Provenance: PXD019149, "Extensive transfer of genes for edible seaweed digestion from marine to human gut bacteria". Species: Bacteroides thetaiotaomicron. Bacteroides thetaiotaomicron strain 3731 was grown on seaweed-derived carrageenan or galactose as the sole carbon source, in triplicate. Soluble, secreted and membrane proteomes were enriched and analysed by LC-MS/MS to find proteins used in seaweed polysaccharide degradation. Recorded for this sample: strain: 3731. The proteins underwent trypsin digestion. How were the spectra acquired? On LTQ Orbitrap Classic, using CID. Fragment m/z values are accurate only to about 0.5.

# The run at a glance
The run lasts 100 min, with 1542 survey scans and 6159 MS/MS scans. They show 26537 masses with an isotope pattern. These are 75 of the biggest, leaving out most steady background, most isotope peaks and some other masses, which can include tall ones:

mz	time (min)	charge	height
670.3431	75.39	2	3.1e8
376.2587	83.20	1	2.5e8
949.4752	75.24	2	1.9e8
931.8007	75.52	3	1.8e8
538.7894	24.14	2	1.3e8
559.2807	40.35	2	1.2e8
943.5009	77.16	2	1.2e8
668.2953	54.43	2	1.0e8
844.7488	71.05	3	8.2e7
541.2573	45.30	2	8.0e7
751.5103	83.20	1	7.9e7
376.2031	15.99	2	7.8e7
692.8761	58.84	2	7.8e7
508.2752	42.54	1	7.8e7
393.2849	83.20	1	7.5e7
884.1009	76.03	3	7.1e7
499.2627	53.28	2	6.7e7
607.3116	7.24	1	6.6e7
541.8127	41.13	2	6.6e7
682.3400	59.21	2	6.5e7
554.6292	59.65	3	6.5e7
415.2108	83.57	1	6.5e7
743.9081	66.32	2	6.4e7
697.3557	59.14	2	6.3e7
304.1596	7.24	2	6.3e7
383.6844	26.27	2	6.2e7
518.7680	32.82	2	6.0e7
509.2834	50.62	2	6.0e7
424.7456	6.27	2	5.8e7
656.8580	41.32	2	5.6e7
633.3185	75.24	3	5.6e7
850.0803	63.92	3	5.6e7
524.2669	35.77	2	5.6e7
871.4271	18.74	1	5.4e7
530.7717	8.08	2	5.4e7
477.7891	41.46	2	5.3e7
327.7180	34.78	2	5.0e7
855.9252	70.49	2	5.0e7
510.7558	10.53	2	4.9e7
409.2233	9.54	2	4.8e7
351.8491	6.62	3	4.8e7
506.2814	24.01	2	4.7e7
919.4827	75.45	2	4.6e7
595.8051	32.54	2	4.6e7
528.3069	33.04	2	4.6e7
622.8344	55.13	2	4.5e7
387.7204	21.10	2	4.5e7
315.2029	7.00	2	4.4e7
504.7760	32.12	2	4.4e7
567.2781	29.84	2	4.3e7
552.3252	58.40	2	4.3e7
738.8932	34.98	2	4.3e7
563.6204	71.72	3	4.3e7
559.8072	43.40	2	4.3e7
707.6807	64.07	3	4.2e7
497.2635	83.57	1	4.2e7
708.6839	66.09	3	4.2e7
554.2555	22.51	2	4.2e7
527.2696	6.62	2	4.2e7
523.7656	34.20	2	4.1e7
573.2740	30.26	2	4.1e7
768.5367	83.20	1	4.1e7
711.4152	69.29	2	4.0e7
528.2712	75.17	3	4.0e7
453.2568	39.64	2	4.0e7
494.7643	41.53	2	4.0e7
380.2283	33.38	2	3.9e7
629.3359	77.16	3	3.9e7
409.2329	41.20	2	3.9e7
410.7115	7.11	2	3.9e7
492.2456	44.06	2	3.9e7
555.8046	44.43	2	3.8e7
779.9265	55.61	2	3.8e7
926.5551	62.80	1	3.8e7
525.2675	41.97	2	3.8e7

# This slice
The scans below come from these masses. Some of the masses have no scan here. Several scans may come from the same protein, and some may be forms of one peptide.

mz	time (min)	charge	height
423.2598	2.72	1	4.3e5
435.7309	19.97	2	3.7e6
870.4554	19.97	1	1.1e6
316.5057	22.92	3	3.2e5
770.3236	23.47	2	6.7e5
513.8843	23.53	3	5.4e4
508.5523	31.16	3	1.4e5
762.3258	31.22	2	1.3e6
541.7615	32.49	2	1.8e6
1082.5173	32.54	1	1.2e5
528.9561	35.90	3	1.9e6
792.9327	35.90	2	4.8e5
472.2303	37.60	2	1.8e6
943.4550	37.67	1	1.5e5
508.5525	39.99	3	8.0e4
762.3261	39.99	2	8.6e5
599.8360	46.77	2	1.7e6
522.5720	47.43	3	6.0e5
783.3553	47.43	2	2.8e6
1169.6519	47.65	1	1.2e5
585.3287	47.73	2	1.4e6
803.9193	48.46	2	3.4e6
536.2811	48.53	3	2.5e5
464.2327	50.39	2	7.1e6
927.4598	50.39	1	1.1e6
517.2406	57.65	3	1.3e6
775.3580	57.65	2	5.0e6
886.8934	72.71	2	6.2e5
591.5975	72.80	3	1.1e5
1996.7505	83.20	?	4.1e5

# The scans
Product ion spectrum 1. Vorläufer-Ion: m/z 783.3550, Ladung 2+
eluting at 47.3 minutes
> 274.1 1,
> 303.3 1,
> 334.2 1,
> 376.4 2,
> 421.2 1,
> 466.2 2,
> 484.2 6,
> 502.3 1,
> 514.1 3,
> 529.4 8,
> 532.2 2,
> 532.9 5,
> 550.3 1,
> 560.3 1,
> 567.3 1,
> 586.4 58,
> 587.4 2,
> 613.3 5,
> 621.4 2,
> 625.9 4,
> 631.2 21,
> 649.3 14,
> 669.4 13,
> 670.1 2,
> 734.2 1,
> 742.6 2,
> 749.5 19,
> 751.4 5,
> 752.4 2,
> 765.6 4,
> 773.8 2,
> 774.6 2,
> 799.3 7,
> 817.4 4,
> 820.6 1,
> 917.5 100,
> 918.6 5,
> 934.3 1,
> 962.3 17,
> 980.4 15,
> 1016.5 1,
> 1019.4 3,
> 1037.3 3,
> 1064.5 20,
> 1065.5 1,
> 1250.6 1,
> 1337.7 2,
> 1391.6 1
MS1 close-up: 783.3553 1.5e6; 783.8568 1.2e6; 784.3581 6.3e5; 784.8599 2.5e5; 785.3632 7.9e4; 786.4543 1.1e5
Marked peaks:
m/z 484.2: b4-H2O
m/z 529.4: y4
m/z 532.9: y9++
m/z 586.4: y5
m/z 587.4: y5 iso1
m/z 625.9: y10++
m/z 631.2: b5-H2O
m/z 649.3: b5
m/z 669.4: y11++
m/z 749.5: y6
m/z 799.3: b7-H2O
m/z 817.4: b7
m/z 917.5: y8
m/z 918.6: y8 iso1
m/z 962.3: b8-H2O
m/z 980.4: b8
m/z 1019.4: b9-H2O
m/z 1037.3: b9
m/z 1064.5: y9
m/z 1065.5: y9 iso1
Rank 1: EVSWM(+15.99)PAYGPEQR
Estimated confidence: almost certain, 99%
Alternatives: none in contention
Protein: 2-oxoacid:acceptor oxidoreductase family protein (porC, A0A0P0F1L8)

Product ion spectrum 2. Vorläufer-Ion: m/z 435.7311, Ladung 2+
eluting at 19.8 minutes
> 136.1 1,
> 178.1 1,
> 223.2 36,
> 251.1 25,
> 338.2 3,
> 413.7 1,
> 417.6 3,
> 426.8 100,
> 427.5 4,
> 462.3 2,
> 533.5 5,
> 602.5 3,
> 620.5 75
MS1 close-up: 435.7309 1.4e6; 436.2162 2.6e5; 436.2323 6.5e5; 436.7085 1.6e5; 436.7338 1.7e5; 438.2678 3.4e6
Marked peaks:
m/z 136.1: imm. Y
m/z 223.2: a2
m/z 251.1: b2
m/z 338.2: b3
m/z 426.8: precursor-H2O++
m/z 427.5: precursor-NH3++
m/z 462.3: y4
m/z 533.5: y5
m/z 602.5: y6-H2O
m/z 620.5: y6
Rank 1: SYSATTLK
Estimated confidence: highly likely, 90%
Alternatives: none in contention
Protein: S8 family serine peptidase (KQP68_21420, A0AAQ2PL98)

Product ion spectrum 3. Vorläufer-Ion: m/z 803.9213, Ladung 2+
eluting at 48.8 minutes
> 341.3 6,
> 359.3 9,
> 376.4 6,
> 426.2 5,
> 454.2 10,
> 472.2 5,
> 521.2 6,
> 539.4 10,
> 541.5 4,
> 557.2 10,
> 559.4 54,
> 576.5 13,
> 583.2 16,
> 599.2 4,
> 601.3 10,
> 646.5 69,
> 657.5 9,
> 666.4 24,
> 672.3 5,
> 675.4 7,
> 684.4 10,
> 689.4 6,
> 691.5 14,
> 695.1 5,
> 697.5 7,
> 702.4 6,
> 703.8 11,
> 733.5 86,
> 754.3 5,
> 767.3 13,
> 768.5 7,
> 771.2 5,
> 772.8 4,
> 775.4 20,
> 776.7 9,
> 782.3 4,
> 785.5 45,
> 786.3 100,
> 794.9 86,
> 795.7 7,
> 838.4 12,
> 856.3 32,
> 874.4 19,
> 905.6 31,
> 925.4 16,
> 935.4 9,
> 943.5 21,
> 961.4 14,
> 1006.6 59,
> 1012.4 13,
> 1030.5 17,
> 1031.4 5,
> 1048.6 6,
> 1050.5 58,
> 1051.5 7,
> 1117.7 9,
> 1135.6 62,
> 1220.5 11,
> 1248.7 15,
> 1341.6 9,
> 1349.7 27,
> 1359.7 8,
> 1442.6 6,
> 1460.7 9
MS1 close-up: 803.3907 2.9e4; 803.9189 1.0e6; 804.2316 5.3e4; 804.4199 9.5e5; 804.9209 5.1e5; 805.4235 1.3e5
Marked peaks:
m/z 341.3: b3-H2O
m/z 359.3: b3
m/z 454.2: b4-H2O
m/z 472.2: b4
m/z 541.5: y5-H2O
m/z 559.4: y5
m/z 583.2: b5-H2O
m/z 601.3: b5
m/z 646.5: y6
m/z 666.4: y13-H2O++
m/z 675.4: y13++
m/z 684.4: b6-H2O
m/z 702.4: b6
m/z 733.5: y7
m/z 775.4: a7
m/z 785.5: b7-H2O
m/z 794.9: precursor-H2O++
m/z 856.3: b8-H2O
m/z 874.4: b8
m/z 905.6: y9
m/z 943.5: b9-H2O
m/z 961.4: b9
m/z 1006.6: y10
m/z 1030.5: b10-H2O
m/z 1031.4: b10-H2O iso1
m/z 1048.6: b10
m/z 1117.7: y11-H2O or a11
m/z 1135.6: y11
m/z 1248.7: y12
m/z 1341.6: b13-H2O
m/z 1349.7: y13
m/z 1359.7: b13
m/z 1442.6: b14-H2O
m/z 1460.7: b14
Rank 1: WATIETTASSPTLTK
Estimated confidence: almost certain, 98%
Alternatives: none in contention
Protein: S8 family serine peptidase (KQP68_21420, A0AAQ2PL98)

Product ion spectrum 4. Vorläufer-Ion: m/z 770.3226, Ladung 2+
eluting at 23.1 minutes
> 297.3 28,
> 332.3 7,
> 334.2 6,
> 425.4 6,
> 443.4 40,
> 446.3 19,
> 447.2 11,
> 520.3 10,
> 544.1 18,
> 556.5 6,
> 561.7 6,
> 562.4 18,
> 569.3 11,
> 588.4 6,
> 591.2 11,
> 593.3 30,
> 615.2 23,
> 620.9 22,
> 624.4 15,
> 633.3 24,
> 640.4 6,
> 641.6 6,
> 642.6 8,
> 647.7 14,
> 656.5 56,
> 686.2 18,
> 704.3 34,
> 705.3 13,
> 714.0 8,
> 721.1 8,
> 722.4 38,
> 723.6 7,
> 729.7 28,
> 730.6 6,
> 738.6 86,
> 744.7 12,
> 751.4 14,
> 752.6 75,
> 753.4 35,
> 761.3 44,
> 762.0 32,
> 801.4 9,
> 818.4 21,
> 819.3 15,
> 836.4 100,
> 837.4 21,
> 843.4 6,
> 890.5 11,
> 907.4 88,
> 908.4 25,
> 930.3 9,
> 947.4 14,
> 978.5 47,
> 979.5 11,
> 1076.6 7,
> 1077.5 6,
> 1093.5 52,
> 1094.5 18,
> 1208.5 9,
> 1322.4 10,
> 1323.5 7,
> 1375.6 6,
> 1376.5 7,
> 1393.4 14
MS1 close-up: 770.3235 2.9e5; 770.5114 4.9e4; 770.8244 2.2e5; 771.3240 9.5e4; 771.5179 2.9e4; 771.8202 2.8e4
Marked peaks:
m/z 332.3: y3
m/z 446.3: y4
m/z 447.2: b4
m/z 544.1: b5-H2O
m/z 562.4: b5
m/z 593.3: y5
m/z 615.2: b6-H2O
m/z 620.9: y11++
m/z 633.3: b6
m/z 656.5: y12++
m/z 686.2: b7-H2O
m/z 704.3: b7
m/z 714.0: y13++
m/z 722.4: y6
m/z 723.6: y6 iso1
m/z 761.3: precursor-H2O++
m/z 801.4: b8-NH3
m/z 818.4: b8
m/z 836.4: y7
m/z 837.4: y7 iso1
m/z 907.4: y8
m/z 908.4: y8 iso1
m/z 930.3: b9-NH3
m/z 947.4: b9
m/z 978.5: y9
m/z 979.5: y9 iso1
m/z 1093.5: y10
m/z 1208.5: b11
m/z 1375.6: b13-H2O
m/z 1376.5: b13-NH3
Rank 1: IDAM(+15.99)DAANEM(+15.99)NNAK
Estimated confidence: almost certain, 99%
Alternatives: none in contention
Protein: 2-oxoacid:acceptor oxidoreductase family protein (porC, A0A0P0F1L8)

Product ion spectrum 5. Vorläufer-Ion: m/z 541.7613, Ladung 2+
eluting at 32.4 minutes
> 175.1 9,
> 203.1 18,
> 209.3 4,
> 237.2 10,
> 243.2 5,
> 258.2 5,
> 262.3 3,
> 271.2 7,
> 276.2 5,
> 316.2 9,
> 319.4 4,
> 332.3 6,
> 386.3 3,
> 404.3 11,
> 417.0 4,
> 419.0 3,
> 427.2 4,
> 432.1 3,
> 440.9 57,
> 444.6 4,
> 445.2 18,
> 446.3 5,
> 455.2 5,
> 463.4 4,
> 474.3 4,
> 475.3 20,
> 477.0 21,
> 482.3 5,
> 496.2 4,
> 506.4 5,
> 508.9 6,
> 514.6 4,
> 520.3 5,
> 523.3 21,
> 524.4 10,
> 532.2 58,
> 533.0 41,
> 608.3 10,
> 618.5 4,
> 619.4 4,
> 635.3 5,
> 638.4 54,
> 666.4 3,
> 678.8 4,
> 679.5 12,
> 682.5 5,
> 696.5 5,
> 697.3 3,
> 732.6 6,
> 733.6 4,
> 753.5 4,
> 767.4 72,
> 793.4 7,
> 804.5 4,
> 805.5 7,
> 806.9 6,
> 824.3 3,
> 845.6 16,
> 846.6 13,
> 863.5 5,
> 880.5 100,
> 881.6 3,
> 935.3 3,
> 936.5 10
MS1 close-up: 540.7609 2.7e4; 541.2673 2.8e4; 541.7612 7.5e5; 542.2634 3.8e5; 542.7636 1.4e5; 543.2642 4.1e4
Marked peaks:
m/z 175.1: a2
m/z 203.1: b2
m/z 258.2: y2-H2O
m/z 276.2: y2
m/z 316.2: b3
m/z 386.3: y3-H2O
m/z 404.3: y3
m/z 440.9: y7++
m/z 445.2: b4
m/z 446.3: b4 iso1
m/z 475.3: y4
m/z 608.3: b5
m/z 638.4: y5
m/z 679.5: b6
m/z 767.4: y6
m/z 863.5: y7-NH3
m/z 880.5: y7
m/z 881.6: y7 iso1
m/z 936.5: b8
Rank 1: AMIEYAQEK
Estimated confidence: almost certain, 99%
Alternatives: none in contention
Protein: ATP synthase subunit delta (atpH, Q8A9U8)

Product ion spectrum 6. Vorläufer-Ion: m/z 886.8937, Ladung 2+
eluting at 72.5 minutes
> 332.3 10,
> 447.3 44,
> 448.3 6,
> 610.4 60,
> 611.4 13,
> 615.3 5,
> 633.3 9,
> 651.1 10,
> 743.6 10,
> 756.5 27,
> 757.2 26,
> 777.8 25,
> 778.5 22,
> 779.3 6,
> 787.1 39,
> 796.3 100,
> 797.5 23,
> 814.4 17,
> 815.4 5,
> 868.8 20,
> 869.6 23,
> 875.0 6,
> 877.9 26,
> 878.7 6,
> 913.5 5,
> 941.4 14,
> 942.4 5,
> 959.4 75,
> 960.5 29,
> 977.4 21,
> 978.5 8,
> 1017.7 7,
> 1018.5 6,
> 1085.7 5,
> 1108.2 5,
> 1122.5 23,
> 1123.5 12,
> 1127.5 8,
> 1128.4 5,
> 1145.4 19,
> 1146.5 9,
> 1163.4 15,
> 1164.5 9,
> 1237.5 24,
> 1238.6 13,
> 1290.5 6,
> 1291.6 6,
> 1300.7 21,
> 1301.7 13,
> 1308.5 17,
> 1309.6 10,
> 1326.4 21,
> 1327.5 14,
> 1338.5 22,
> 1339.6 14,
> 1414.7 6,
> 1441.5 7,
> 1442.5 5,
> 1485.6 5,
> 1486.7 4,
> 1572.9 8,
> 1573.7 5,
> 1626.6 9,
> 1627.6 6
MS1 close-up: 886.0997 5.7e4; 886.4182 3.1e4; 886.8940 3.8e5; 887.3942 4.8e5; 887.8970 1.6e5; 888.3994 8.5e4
Marked peaks:
m/z 332.3: y3
m/z 447.3: y4
m/z 448.3: y4 iso1
m/z 610.4: y5
m/z 611.4: y5 iso1
m/z 633.3: b6-H2O
m/z 743.6: y11++
m/z 777.8: y12-H2O++
m/z 787.1: y12++
m/z 796.3: y6
m/z 797.5: y6 iso1
m/z 814.4: b7
m/z 815.4: b7 iso1
m/z 877.9: precursor-H2O++
m/z 941.4: y7-H2O
m/z 959.4: y7
m/z 960.5: y7 iso1
m/z 977.4: b8
m/z 978.5: b8 iso1
m/z 1122.5: y8
m/z 1123.5: y8 iso1
m/z 1145.4: b9-H2O
m/z 1146.5: b9-H2O iso1
m/z 1163.4: b9
m/z 1164.5: b9 iso1
m/z 1237.5: y9
m/z 1238.6: y9 iso1
m/z 1308.5: b10-H2O
m/z 1309.6: b10-H2O iso1
m/z 1326.4: b10
m/z 1327.5: b10 iso1
m/z 1338.5: y10
m/z 1339.6: y10 iso1
m/z 1441.5: b11
m/z 1442.5: b11 iso1
m/z 1485.6: y11
m/z 1486.7: y11 iso1
m/z 1572.9: y12
m/z 1573.7: y12 iso1
m/z 1626.6: b13
m/z 1627.6: b13 iso1
Rank 1: SLSFTDYYWYN(+0.98)GQK
Estimated confidence: almost certain, 98%
Alternatives: none in contention
Protein: S8 family serine peptidase (KQP68_21420, A0AAQ2PL98)

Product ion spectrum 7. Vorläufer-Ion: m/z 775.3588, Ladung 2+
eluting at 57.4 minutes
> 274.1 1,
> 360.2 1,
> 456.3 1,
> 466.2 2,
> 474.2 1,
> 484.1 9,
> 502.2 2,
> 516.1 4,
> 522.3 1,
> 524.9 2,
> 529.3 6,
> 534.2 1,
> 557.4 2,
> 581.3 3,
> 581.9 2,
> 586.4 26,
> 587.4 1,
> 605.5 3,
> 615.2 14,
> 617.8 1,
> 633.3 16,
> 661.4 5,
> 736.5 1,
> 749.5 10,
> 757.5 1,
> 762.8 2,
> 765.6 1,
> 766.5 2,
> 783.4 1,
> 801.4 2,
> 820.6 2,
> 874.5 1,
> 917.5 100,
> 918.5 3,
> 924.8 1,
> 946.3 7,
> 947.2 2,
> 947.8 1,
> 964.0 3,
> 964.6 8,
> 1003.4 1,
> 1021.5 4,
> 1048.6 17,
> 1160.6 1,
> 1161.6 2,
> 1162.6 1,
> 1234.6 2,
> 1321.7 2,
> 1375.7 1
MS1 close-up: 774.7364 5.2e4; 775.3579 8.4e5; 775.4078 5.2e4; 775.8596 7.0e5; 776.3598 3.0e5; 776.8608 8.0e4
Against scan 1, the neutral mass is about 15.99 Da lighter. The peaks in common include that scan's y4, y5, y6 and y8. Moved by the same mass: that scan's b5 to 633.3, b7 to 801.4, b8 to 964.6, b9 to 1021.5, y9 to 1048.6.
Marked peaks:
m/z 484.1: b4-H2O
m/z 502.2: b4
m/z 524.9: y9++
m/z 529.3: y4
m/z 586.4: y5
m/z 587.4: y5 iso1
m/z 605.5: a5
m/z 615.2: b5-H2O
m/z 633.3: b5
m/z 661.4: y11++
m/z 749.5: y6
m/z 783.4: b7-H2O
m/z 801.4: b7
m/z 917.5: y8
m/z 918.5: y8 iso1
m/z 964.6: b8
m/z 1021.5: b9
m/z 1048.6: y9
m/z 1234.6: y10
m/z 1321.7: y11
m/z 1375.7: b12
Rank 1: EVSWMPAYGPEQR
Estimated confidence: almost certain, 99%
Alternatives: none in contention
Protein: 2-oxoacid:acceptor oxidoreductase family protein (porC, A0A0P0F1L8)

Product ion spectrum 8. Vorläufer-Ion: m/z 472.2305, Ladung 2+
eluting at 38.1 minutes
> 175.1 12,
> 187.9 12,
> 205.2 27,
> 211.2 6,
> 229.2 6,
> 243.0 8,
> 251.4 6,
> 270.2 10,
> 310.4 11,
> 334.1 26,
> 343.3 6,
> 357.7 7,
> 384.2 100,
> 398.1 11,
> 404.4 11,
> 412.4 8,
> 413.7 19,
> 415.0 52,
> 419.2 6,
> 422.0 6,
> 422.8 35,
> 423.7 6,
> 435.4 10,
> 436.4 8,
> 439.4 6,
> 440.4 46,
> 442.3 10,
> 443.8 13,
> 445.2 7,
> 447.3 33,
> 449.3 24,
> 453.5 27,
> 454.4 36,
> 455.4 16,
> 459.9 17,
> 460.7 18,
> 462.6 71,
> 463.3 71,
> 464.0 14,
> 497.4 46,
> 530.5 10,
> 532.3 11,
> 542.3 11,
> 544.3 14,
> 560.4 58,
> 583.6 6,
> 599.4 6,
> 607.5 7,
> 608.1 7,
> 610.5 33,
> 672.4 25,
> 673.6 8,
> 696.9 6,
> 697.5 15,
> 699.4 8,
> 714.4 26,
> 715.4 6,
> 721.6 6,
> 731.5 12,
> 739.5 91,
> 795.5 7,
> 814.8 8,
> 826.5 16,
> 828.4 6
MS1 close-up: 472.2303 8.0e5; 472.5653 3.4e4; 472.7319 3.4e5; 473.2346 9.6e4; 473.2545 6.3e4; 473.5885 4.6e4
Marked peaks:
m/z 205.2: b2
m/z 229.2: y2-H2O
m/z 334.1: b3
m/z 384.2: y3
m/z 443.8: y7++
m/z 447.3: b4
m/z 463.3: precursor-H2O++
m/z 497.4: y4
m/z 542.3: b5-H2O
m/z 560.4: b5
m/z 610.5: y5
m/z 697.5: b6
m/z 721.6: y6-H2O
m/z 739.5: y6
m/z 826.5: b7
Rank 1: GM(+15.99)ELIHEV
Estimated confidence: almost certain, 99%
Alternatives: none in contention
Protein: 2-oxoacid:acceptor oxidoreductase family protein (porC, A0A0P0F1L8)

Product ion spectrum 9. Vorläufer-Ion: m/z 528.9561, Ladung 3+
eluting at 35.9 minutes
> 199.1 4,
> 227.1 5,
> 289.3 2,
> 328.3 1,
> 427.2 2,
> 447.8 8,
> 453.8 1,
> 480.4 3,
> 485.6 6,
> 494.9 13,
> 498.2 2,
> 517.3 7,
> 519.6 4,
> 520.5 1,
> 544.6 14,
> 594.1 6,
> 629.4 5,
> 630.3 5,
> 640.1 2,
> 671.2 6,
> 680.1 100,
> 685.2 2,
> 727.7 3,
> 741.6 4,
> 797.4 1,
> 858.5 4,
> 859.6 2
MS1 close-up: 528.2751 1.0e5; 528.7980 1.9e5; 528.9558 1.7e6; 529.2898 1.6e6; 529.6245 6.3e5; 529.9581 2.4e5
Marked peaks:
m/z 199.1: a2
m/z 227.1: b2
m/z 328.3: b3
m/z 480.4: b5-H2O
m/z 544.6: y9++
m/z 594.1: y10++
m/z 629.4: y11++
m/z 630.3: y5-H2O
m/z 640.1: b12-H2O++
m/z 680.1: y12++
Rank 1: LITAVPVDKETENR
Estimated confidence: highly likely, 90%
Alternatives: none in contention
Protein: ATP synthase subunit delta (atpH, Q8A9U8)

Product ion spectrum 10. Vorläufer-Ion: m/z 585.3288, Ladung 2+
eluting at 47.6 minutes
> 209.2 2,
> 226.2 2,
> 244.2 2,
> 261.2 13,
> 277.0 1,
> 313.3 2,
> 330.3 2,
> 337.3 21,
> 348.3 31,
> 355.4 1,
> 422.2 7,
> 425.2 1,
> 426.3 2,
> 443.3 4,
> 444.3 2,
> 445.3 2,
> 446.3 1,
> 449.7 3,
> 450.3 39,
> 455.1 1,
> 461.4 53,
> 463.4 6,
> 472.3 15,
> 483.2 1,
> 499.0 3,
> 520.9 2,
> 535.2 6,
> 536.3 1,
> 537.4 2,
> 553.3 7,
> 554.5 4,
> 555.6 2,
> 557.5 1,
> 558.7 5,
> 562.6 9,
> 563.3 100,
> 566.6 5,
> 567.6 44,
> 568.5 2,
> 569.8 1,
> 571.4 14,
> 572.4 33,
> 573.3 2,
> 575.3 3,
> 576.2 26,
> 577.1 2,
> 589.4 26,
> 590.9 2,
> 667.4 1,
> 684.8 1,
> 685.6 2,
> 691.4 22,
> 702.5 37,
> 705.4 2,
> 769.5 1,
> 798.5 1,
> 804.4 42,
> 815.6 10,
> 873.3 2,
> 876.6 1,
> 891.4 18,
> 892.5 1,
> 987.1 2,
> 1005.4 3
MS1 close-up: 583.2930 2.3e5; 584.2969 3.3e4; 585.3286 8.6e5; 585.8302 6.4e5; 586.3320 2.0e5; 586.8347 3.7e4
Marked peaks:
m/z 261.2: y2
m/z 330.3: y3-H2O
m/z 337.3: b3-H2O
m/z 348.3: y3
m/z 443.3: y4-H2O
m/z 450.3: b4-H2O
m/z 461.4: y4
m/z 463.4: y8-H2O++
m/z 472.3: y8++
m/z 520.9: y9++
m/z 571.4: y5-H2O
m/z 572.4: y5-NH3
m/z 573.3: y5-NH3 iso1
m/z 576.2: precursor-H2O++
m/z 589.4: y5
m/z 691.4: b6-H2O
m/z 702.5: y6
m/z 815.6: y7
Rank 1: EPQLLQLSNK
Estimated confidence: almost certain, 99%
Alternatives: none in contention
Protein: S8 family serine peptidase (KQP68_21420, A0AAQ2PL98)

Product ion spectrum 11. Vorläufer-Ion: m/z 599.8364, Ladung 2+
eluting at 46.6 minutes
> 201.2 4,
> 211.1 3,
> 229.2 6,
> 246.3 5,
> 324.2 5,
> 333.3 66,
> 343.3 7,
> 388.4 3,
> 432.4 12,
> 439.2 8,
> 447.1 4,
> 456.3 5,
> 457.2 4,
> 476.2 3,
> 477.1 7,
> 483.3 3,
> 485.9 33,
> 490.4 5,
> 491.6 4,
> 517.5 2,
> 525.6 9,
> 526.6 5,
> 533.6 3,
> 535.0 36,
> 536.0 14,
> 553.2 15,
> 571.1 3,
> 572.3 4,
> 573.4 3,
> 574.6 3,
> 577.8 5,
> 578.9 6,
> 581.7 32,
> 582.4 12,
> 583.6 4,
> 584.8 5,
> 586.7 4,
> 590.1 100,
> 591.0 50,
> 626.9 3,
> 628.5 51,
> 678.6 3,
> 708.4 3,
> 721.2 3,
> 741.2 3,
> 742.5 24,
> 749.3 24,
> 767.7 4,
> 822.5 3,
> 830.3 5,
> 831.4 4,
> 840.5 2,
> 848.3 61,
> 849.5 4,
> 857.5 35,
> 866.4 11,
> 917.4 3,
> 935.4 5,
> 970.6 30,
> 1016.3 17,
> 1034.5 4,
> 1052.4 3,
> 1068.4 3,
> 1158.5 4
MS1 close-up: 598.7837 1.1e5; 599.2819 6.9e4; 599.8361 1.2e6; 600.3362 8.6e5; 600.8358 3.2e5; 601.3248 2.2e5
Marked peaks:
m/z 201.2: a2
m/z 211.1: b2-H2O
m/z 246.3: y2
m/z 324.2: b3-H2O
m/z 333.3: y3
m/z 432.4: y4
m/z 439.2: b4-H2O
m/z 457.2: b4
m/z 485.9: y9++
m/z 553.2: b5-H2O
m/z 628.5: y6
m/z 742.5: y7
m/z 749.3: b7-H2O
m/z 840.5: y8-NH3
m/z 857.5: y8
m/z 866.4: b8
m/z 970.6: y9
m/z 1034.5: b10-H2O
Rank 1: EVLDNPVVSVK
Estimated confidence: almost certain, 99%
Alternatives: none in contention
Protein: ATP synthase subunit delta (atpH, Q8A9U8)

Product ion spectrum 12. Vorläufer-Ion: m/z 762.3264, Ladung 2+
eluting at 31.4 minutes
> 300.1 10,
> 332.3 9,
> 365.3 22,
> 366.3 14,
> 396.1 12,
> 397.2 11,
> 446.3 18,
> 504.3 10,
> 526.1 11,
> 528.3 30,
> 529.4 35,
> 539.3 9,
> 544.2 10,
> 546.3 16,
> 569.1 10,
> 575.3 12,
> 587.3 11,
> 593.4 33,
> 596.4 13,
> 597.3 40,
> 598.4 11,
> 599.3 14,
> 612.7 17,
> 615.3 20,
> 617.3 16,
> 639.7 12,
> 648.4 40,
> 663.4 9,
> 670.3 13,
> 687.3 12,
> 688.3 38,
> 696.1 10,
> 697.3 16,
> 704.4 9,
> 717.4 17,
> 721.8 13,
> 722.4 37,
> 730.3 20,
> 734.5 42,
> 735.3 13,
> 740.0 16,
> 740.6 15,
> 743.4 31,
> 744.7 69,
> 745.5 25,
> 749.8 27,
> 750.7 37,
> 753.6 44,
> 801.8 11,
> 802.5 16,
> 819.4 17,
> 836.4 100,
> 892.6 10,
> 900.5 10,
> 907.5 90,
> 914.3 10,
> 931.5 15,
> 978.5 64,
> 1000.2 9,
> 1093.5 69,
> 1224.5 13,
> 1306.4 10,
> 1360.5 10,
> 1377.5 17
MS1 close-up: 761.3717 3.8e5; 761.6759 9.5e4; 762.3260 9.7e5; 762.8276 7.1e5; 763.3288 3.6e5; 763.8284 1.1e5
Against scan 4, the neutral mass is about 15.99 Da lighter. Shared peaks include that scan's y3, y4, y5, y6, y7, y8, y9 and y10. Shifted by that mass: scan 4's b5 to 546.3, b6 to 617.3, b7 to 688.3, b8 to 802.5, b9 to 931.5.
Marked peaks:
m/z 300.1: b3
m/z 332.3: y3
m/z 446.3: y4
m/z 528.3: b5-H2O
m/z 546.3: b5
m/z 575.3: y5-H2O
m/z 593.4: y5
m/z 599.3: b6-H2O
m/z 617.3: b6
m/z 648.4: y12++
m/z 670.3: b7-H2O
m/z 688.3: b7
m/z 722.4: y6
m/z 753.6: precursor-H2O++
m/z 802.5: b8
m/z 819.4: y7-NH3
m/z 836.4: y7
m/z 907.5: y8
m/z 914.3: b9-NH3
m/z 931.5: b9
m/z 978.5: y9
m/z 1093.5: y10
m/z 1224.5: y11
m/z 1360.5: b13-NH3
m/z 1377.5: b13
Rank 1: IDAMDAANEM(+15.99)NNAK
Estimated confidence: almost certain, 99%
Alternatives: none in contention
Protein: 2-oxoacid:acceptor oxidoreductase family protein (porC, A0A0P0F1L8)

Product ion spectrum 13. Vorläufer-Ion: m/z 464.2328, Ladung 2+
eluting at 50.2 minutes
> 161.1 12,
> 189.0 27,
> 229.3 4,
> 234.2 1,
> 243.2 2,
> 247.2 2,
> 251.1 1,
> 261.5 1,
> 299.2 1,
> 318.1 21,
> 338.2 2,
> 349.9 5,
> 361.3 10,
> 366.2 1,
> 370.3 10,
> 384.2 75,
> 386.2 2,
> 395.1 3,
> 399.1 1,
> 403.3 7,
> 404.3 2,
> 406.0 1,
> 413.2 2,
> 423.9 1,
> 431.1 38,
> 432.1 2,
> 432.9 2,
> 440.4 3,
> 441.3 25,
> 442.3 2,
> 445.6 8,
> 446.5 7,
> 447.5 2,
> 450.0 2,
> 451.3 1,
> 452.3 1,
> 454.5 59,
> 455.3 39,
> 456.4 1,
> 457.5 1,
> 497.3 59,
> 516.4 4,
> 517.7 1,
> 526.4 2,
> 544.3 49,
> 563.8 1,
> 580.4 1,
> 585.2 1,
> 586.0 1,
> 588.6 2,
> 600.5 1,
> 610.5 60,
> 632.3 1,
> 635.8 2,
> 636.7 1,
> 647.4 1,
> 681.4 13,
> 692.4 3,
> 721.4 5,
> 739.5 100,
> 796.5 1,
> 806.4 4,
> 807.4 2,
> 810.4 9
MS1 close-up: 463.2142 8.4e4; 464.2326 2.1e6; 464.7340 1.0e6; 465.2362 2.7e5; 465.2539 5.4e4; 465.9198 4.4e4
Relative to scan 8, the neutral mass is about 16.00 Da lighter. Shared peaks include that scan's y3, y4, y5 and y6. Shifted by that mass: scan 8's b2 to 189.0, b3 to 318.1, b4 to 431.1, b5 to 544.3, b6 to 681.4.
Marked peaks:
m/z 161.1: a2
m/z 189.0: b2
m/z 229.3: y2-H2O
m/z 318.1: b3
m/z 361.3: y6-H2O++
m/z 370.3: y6++
m/z 384.2: y3
m/z 403.3: a4
m/z 413.2: b4-H2O
m/z 431.1: b4
m/z 432.1: b4 iso1
m/z 497.3: y4
m/z 516.4: a5
m/z 526.4: b5-H2O
m/z 544.3: b5
m/z 610.5: y5
m/z 681.4: b6
m/z 721.4: y6-H2O
m/z 739.5: y6
m/z 810.4: b7
Rank 1: GMELIHEV
Estimated confidence: almost certain, 99%
Alternatives: none in contention
Protein: 2-oxoacid:acceptor oxidoreductase family protein (porC, A0A0P0F1L8)

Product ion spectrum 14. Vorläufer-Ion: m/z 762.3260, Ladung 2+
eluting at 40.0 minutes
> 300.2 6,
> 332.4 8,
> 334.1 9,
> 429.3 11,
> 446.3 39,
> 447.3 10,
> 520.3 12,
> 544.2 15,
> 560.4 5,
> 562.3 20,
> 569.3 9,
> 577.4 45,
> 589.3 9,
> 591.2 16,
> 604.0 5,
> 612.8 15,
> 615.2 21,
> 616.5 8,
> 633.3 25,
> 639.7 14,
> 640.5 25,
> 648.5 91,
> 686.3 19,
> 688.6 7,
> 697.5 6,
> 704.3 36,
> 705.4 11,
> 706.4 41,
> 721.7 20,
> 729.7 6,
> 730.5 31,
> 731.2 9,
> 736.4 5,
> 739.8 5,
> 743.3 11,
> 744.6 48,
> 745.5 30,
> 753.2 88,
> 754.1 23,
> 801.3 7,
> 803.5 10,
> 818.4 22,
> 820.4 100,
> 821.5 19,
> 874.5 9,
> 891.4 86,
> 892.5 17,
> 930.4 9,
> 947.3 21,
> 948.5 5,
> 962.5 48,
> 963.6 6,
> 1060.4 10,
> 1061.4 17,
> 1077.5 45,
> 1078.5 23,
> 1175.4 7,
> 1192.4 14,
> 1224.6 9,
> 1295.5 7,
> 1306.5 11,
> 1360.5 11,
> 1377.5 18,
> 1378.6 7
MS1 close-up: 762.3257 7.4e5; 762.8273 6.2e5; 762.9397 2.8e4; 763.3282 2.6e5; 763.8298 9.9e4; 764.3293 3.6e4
Same precursor as scan 12, but 9 min later. A modification may sit on another residue here, which would move the fragments between the two sites. Shared peaks include that scan's b3, b13, y3, y4, y11 and y12++.
Marked peaks:
m/z 300.2: b3
m/z 332.4: y3
m/z 429.3: y4-NH3 or b4-H2O
m/z 446.3: y4
m/z 544.2: b5-H2O
m/z 560.4: y5-NH3
m/z 562.3: b5
m/z 577.4: y5
m/z 604.0: y11-H2O++
m/z 612.8: y11++
m/z 615.2: b6-H2O
m/z 633.3: b6
m/z 648.5: y12++
m/z 686.3: b7-H2O
m/z 704.3: b7
m/z 705.4: b7 iso1
m/z 706.4: y6
m/z 753.2: precursor-H2O++
m/z 801.3: b8-NH3
m/z 818.4: b8
m/z 820.4: y7
m/z 821.5: y7 iso1
m/z 874.5: y8-NH3
m/z 891.4: y8
m/z 892.5: y8 iso1
m/z 930.4: b9-NH3
m/z 962.5: y9
m/z 963.6: y9 iso1
m/z 1060.4: b10-H2O
m/z 1061.4: b10-NH3
m/z 1077.5: y10
m/z 1078.5: b10
m/z 1175.4: b11-NH3
m/z 1192.4: b11
m/z 1224.6: y11
m/z 1295.5: y12
m/z 1306.5: b12
m/z 1377.5: b13
m/z 1378.6: b13 iso1
Rank 1: IDAM(+15.99)DAANEMNNAK
Estimated confidence: almost certain, 99%
Alternatives: none in contention
Protein: 2-oxoacid:acceptor oxidoreductase family protein (porC, A0A0P0F1L8)

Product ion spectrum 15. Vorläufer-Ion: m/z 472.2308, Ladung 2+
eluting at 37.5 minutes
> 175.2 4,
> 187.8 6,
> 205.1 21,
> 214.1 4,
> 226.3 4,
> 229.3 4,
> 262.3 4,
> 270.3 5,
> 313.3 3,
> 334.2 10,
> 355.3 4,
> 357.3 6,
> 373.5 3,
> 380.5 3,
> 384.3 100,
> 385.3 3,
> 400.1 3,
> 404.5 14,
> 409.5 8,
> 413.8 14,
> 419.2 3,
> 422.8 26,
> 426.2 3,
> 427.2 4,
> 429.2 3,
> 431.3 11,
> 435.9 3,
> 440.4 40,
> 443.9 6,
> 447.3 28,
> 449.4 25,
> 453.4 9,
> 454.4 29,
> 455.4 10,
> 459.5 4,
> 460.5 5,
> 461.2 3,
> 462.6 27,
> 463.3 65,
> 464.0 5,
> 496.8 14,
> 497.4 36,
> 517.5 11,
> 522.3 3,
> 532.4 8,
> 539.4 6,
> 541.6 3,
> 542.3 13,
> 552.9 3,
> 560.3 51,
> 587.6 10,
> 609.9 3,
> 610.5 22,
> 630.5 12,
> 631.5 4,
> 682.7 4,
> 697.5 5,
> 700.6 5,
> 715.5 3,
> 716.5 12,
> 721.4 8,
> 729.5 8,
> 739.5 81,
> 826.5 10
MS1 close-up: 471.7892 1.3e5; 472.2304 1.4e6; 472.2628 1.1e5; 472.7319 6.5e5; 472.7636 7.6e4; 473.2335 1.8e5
The same precursor as scan 8. The peaks in common include that scan's b4, b5, b6, b7, y3, y4, y5 and y6.
Marked peaks:
m/z 205.1: b2
m/z 229.3: y2-H2O
m/z 334.2: b3
m/z 384.3: y3
m/z 385.3: y3 iso1
m/z 413.8: b7++
m/z 419.2: a4
m/z 429.2: b4-H2O
m/z 447.3: b4
m/z 463.3: precursor-H2O++
m/z 497.4: y4
m/z 532.4: a5
m/z 542.3: b5-H2O
m/z 560.3: b5
m/z 610.5: y5
m/z 697.5: b6
m/z 721.4: y6-H2O
m/z 739.5: y6
m/z 826.5: b7
Rank 1: GM(+15.99)ELIHEV
Estimated confidence: almost certain, 99%
Alternatives: none in contention
Protein: 2-oxoacid:acceptor oxidoreductase family protein (porC, A0A0P0F1L8)

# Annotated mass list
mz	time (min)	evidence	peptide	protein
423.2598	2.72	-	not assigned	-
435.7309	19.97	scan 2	SYSATTLK	S8 family serine peptidase (A0AAQ2PL98)
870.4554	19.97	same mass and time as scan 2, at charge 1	SYSATTLK	S8 family serine peptidase (A0AAQ2PL98)
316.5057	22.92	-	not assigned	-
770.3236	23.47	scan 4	IDAM(+15.99)DAANEM(+15.99)NNAK	porC
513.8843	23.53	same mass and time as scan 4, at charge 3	IDAM(+15.99)DAANEM(+15.99)NNAK	porC
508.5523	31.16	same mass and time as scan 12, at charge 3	IDAMDAANEM(+15.99)NNAK	porC
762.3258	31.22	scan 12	IDAMDAANEM(+15.99)NNAK	porC
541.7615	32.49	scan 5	AMIEYAQEK	atpH
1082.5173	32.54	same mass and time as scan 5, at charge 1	AMIEYAQEK	atpH
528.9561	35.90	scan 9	LITAVPVDKETENR	atpH
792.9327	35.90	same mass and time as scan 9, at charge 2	LITAVPVDKETENR	atpH
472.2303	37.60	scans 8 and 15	GM(+15.99)ELIHEV	porC
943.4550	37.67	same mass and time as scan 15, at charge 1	GM(+15.99)ELIHEV	porC
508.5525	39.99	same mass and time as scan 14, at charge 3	IDAM(+15.99)DAANEMNNAK	porC
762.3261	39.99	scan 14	IDAM(+15.99)DAANEMNNAK	porC
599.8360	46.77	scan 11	EVLDNPVVSVK	atpH
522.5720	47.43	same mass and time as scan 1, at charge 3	EVSWM(+15.99)PAYGPEQR	porC
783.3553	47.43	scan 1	EVSWM(+15.99)PAYGPEQR	porC
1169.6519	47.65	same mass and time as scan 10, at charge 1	EPQLLQLSNK	S8 family serine peptidase (A0AAQ2PL98)
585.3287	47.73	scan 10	EPQLLQLSNK	S8 family serine peptidase (A0AAQ2PL98)
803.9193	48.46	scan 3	WATIETTASSPTLTK	S8 family serine peptidase (A0AAQ2PL98)
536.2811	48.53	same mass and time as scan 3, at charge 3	WATIETTASSPTLTK	S8 family serine peptidase (A0AAQ2PL98)
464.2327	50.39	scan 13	GMELIHEV	porC
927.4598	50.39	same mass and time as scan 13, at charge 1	GMELIHEV	porC
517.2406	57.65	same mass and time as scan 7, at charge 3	EVSWMPAYGPEQR	porC
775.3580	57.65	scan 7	EVSWMPAYGPEQR	porC
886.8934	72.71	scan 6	SLSFTDYYWYN(+0.98)GQK	S8 family serine peptidase (A0AAQ2PL98)
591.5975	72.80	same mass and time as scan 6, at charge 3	SLSFTDYYWYN(+0.98)GQK	S8 family serine peptidase (A0AAQ2PL98)
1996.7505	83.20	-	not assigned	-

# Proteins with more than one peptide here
- Scans 1, 4, 7, 8, 12, 13, 14 and 15: 3 peptides of 2-oxoacid:acceptor oxidoreductase family protein (porC, A0A0P0F1L8). These scans cover residues 32-44, 112-125 and 173-180 of its 180 residues.
- Scans 2, 3, 6 and 10: 4 peptides of S8 family serine peptidase (KQP68_21420, A0AAQ2PL98). These scans cover residues 42-55, 79-86, 90-99 and 114-128 of its 601 residues.
- Scans 5, 9 and 11: 3 peptides of ATP synthase subunit delta (atpH, Q8A9U8). These scans cover residues 13-21, 46-56 and 114-127 of its 186 residues.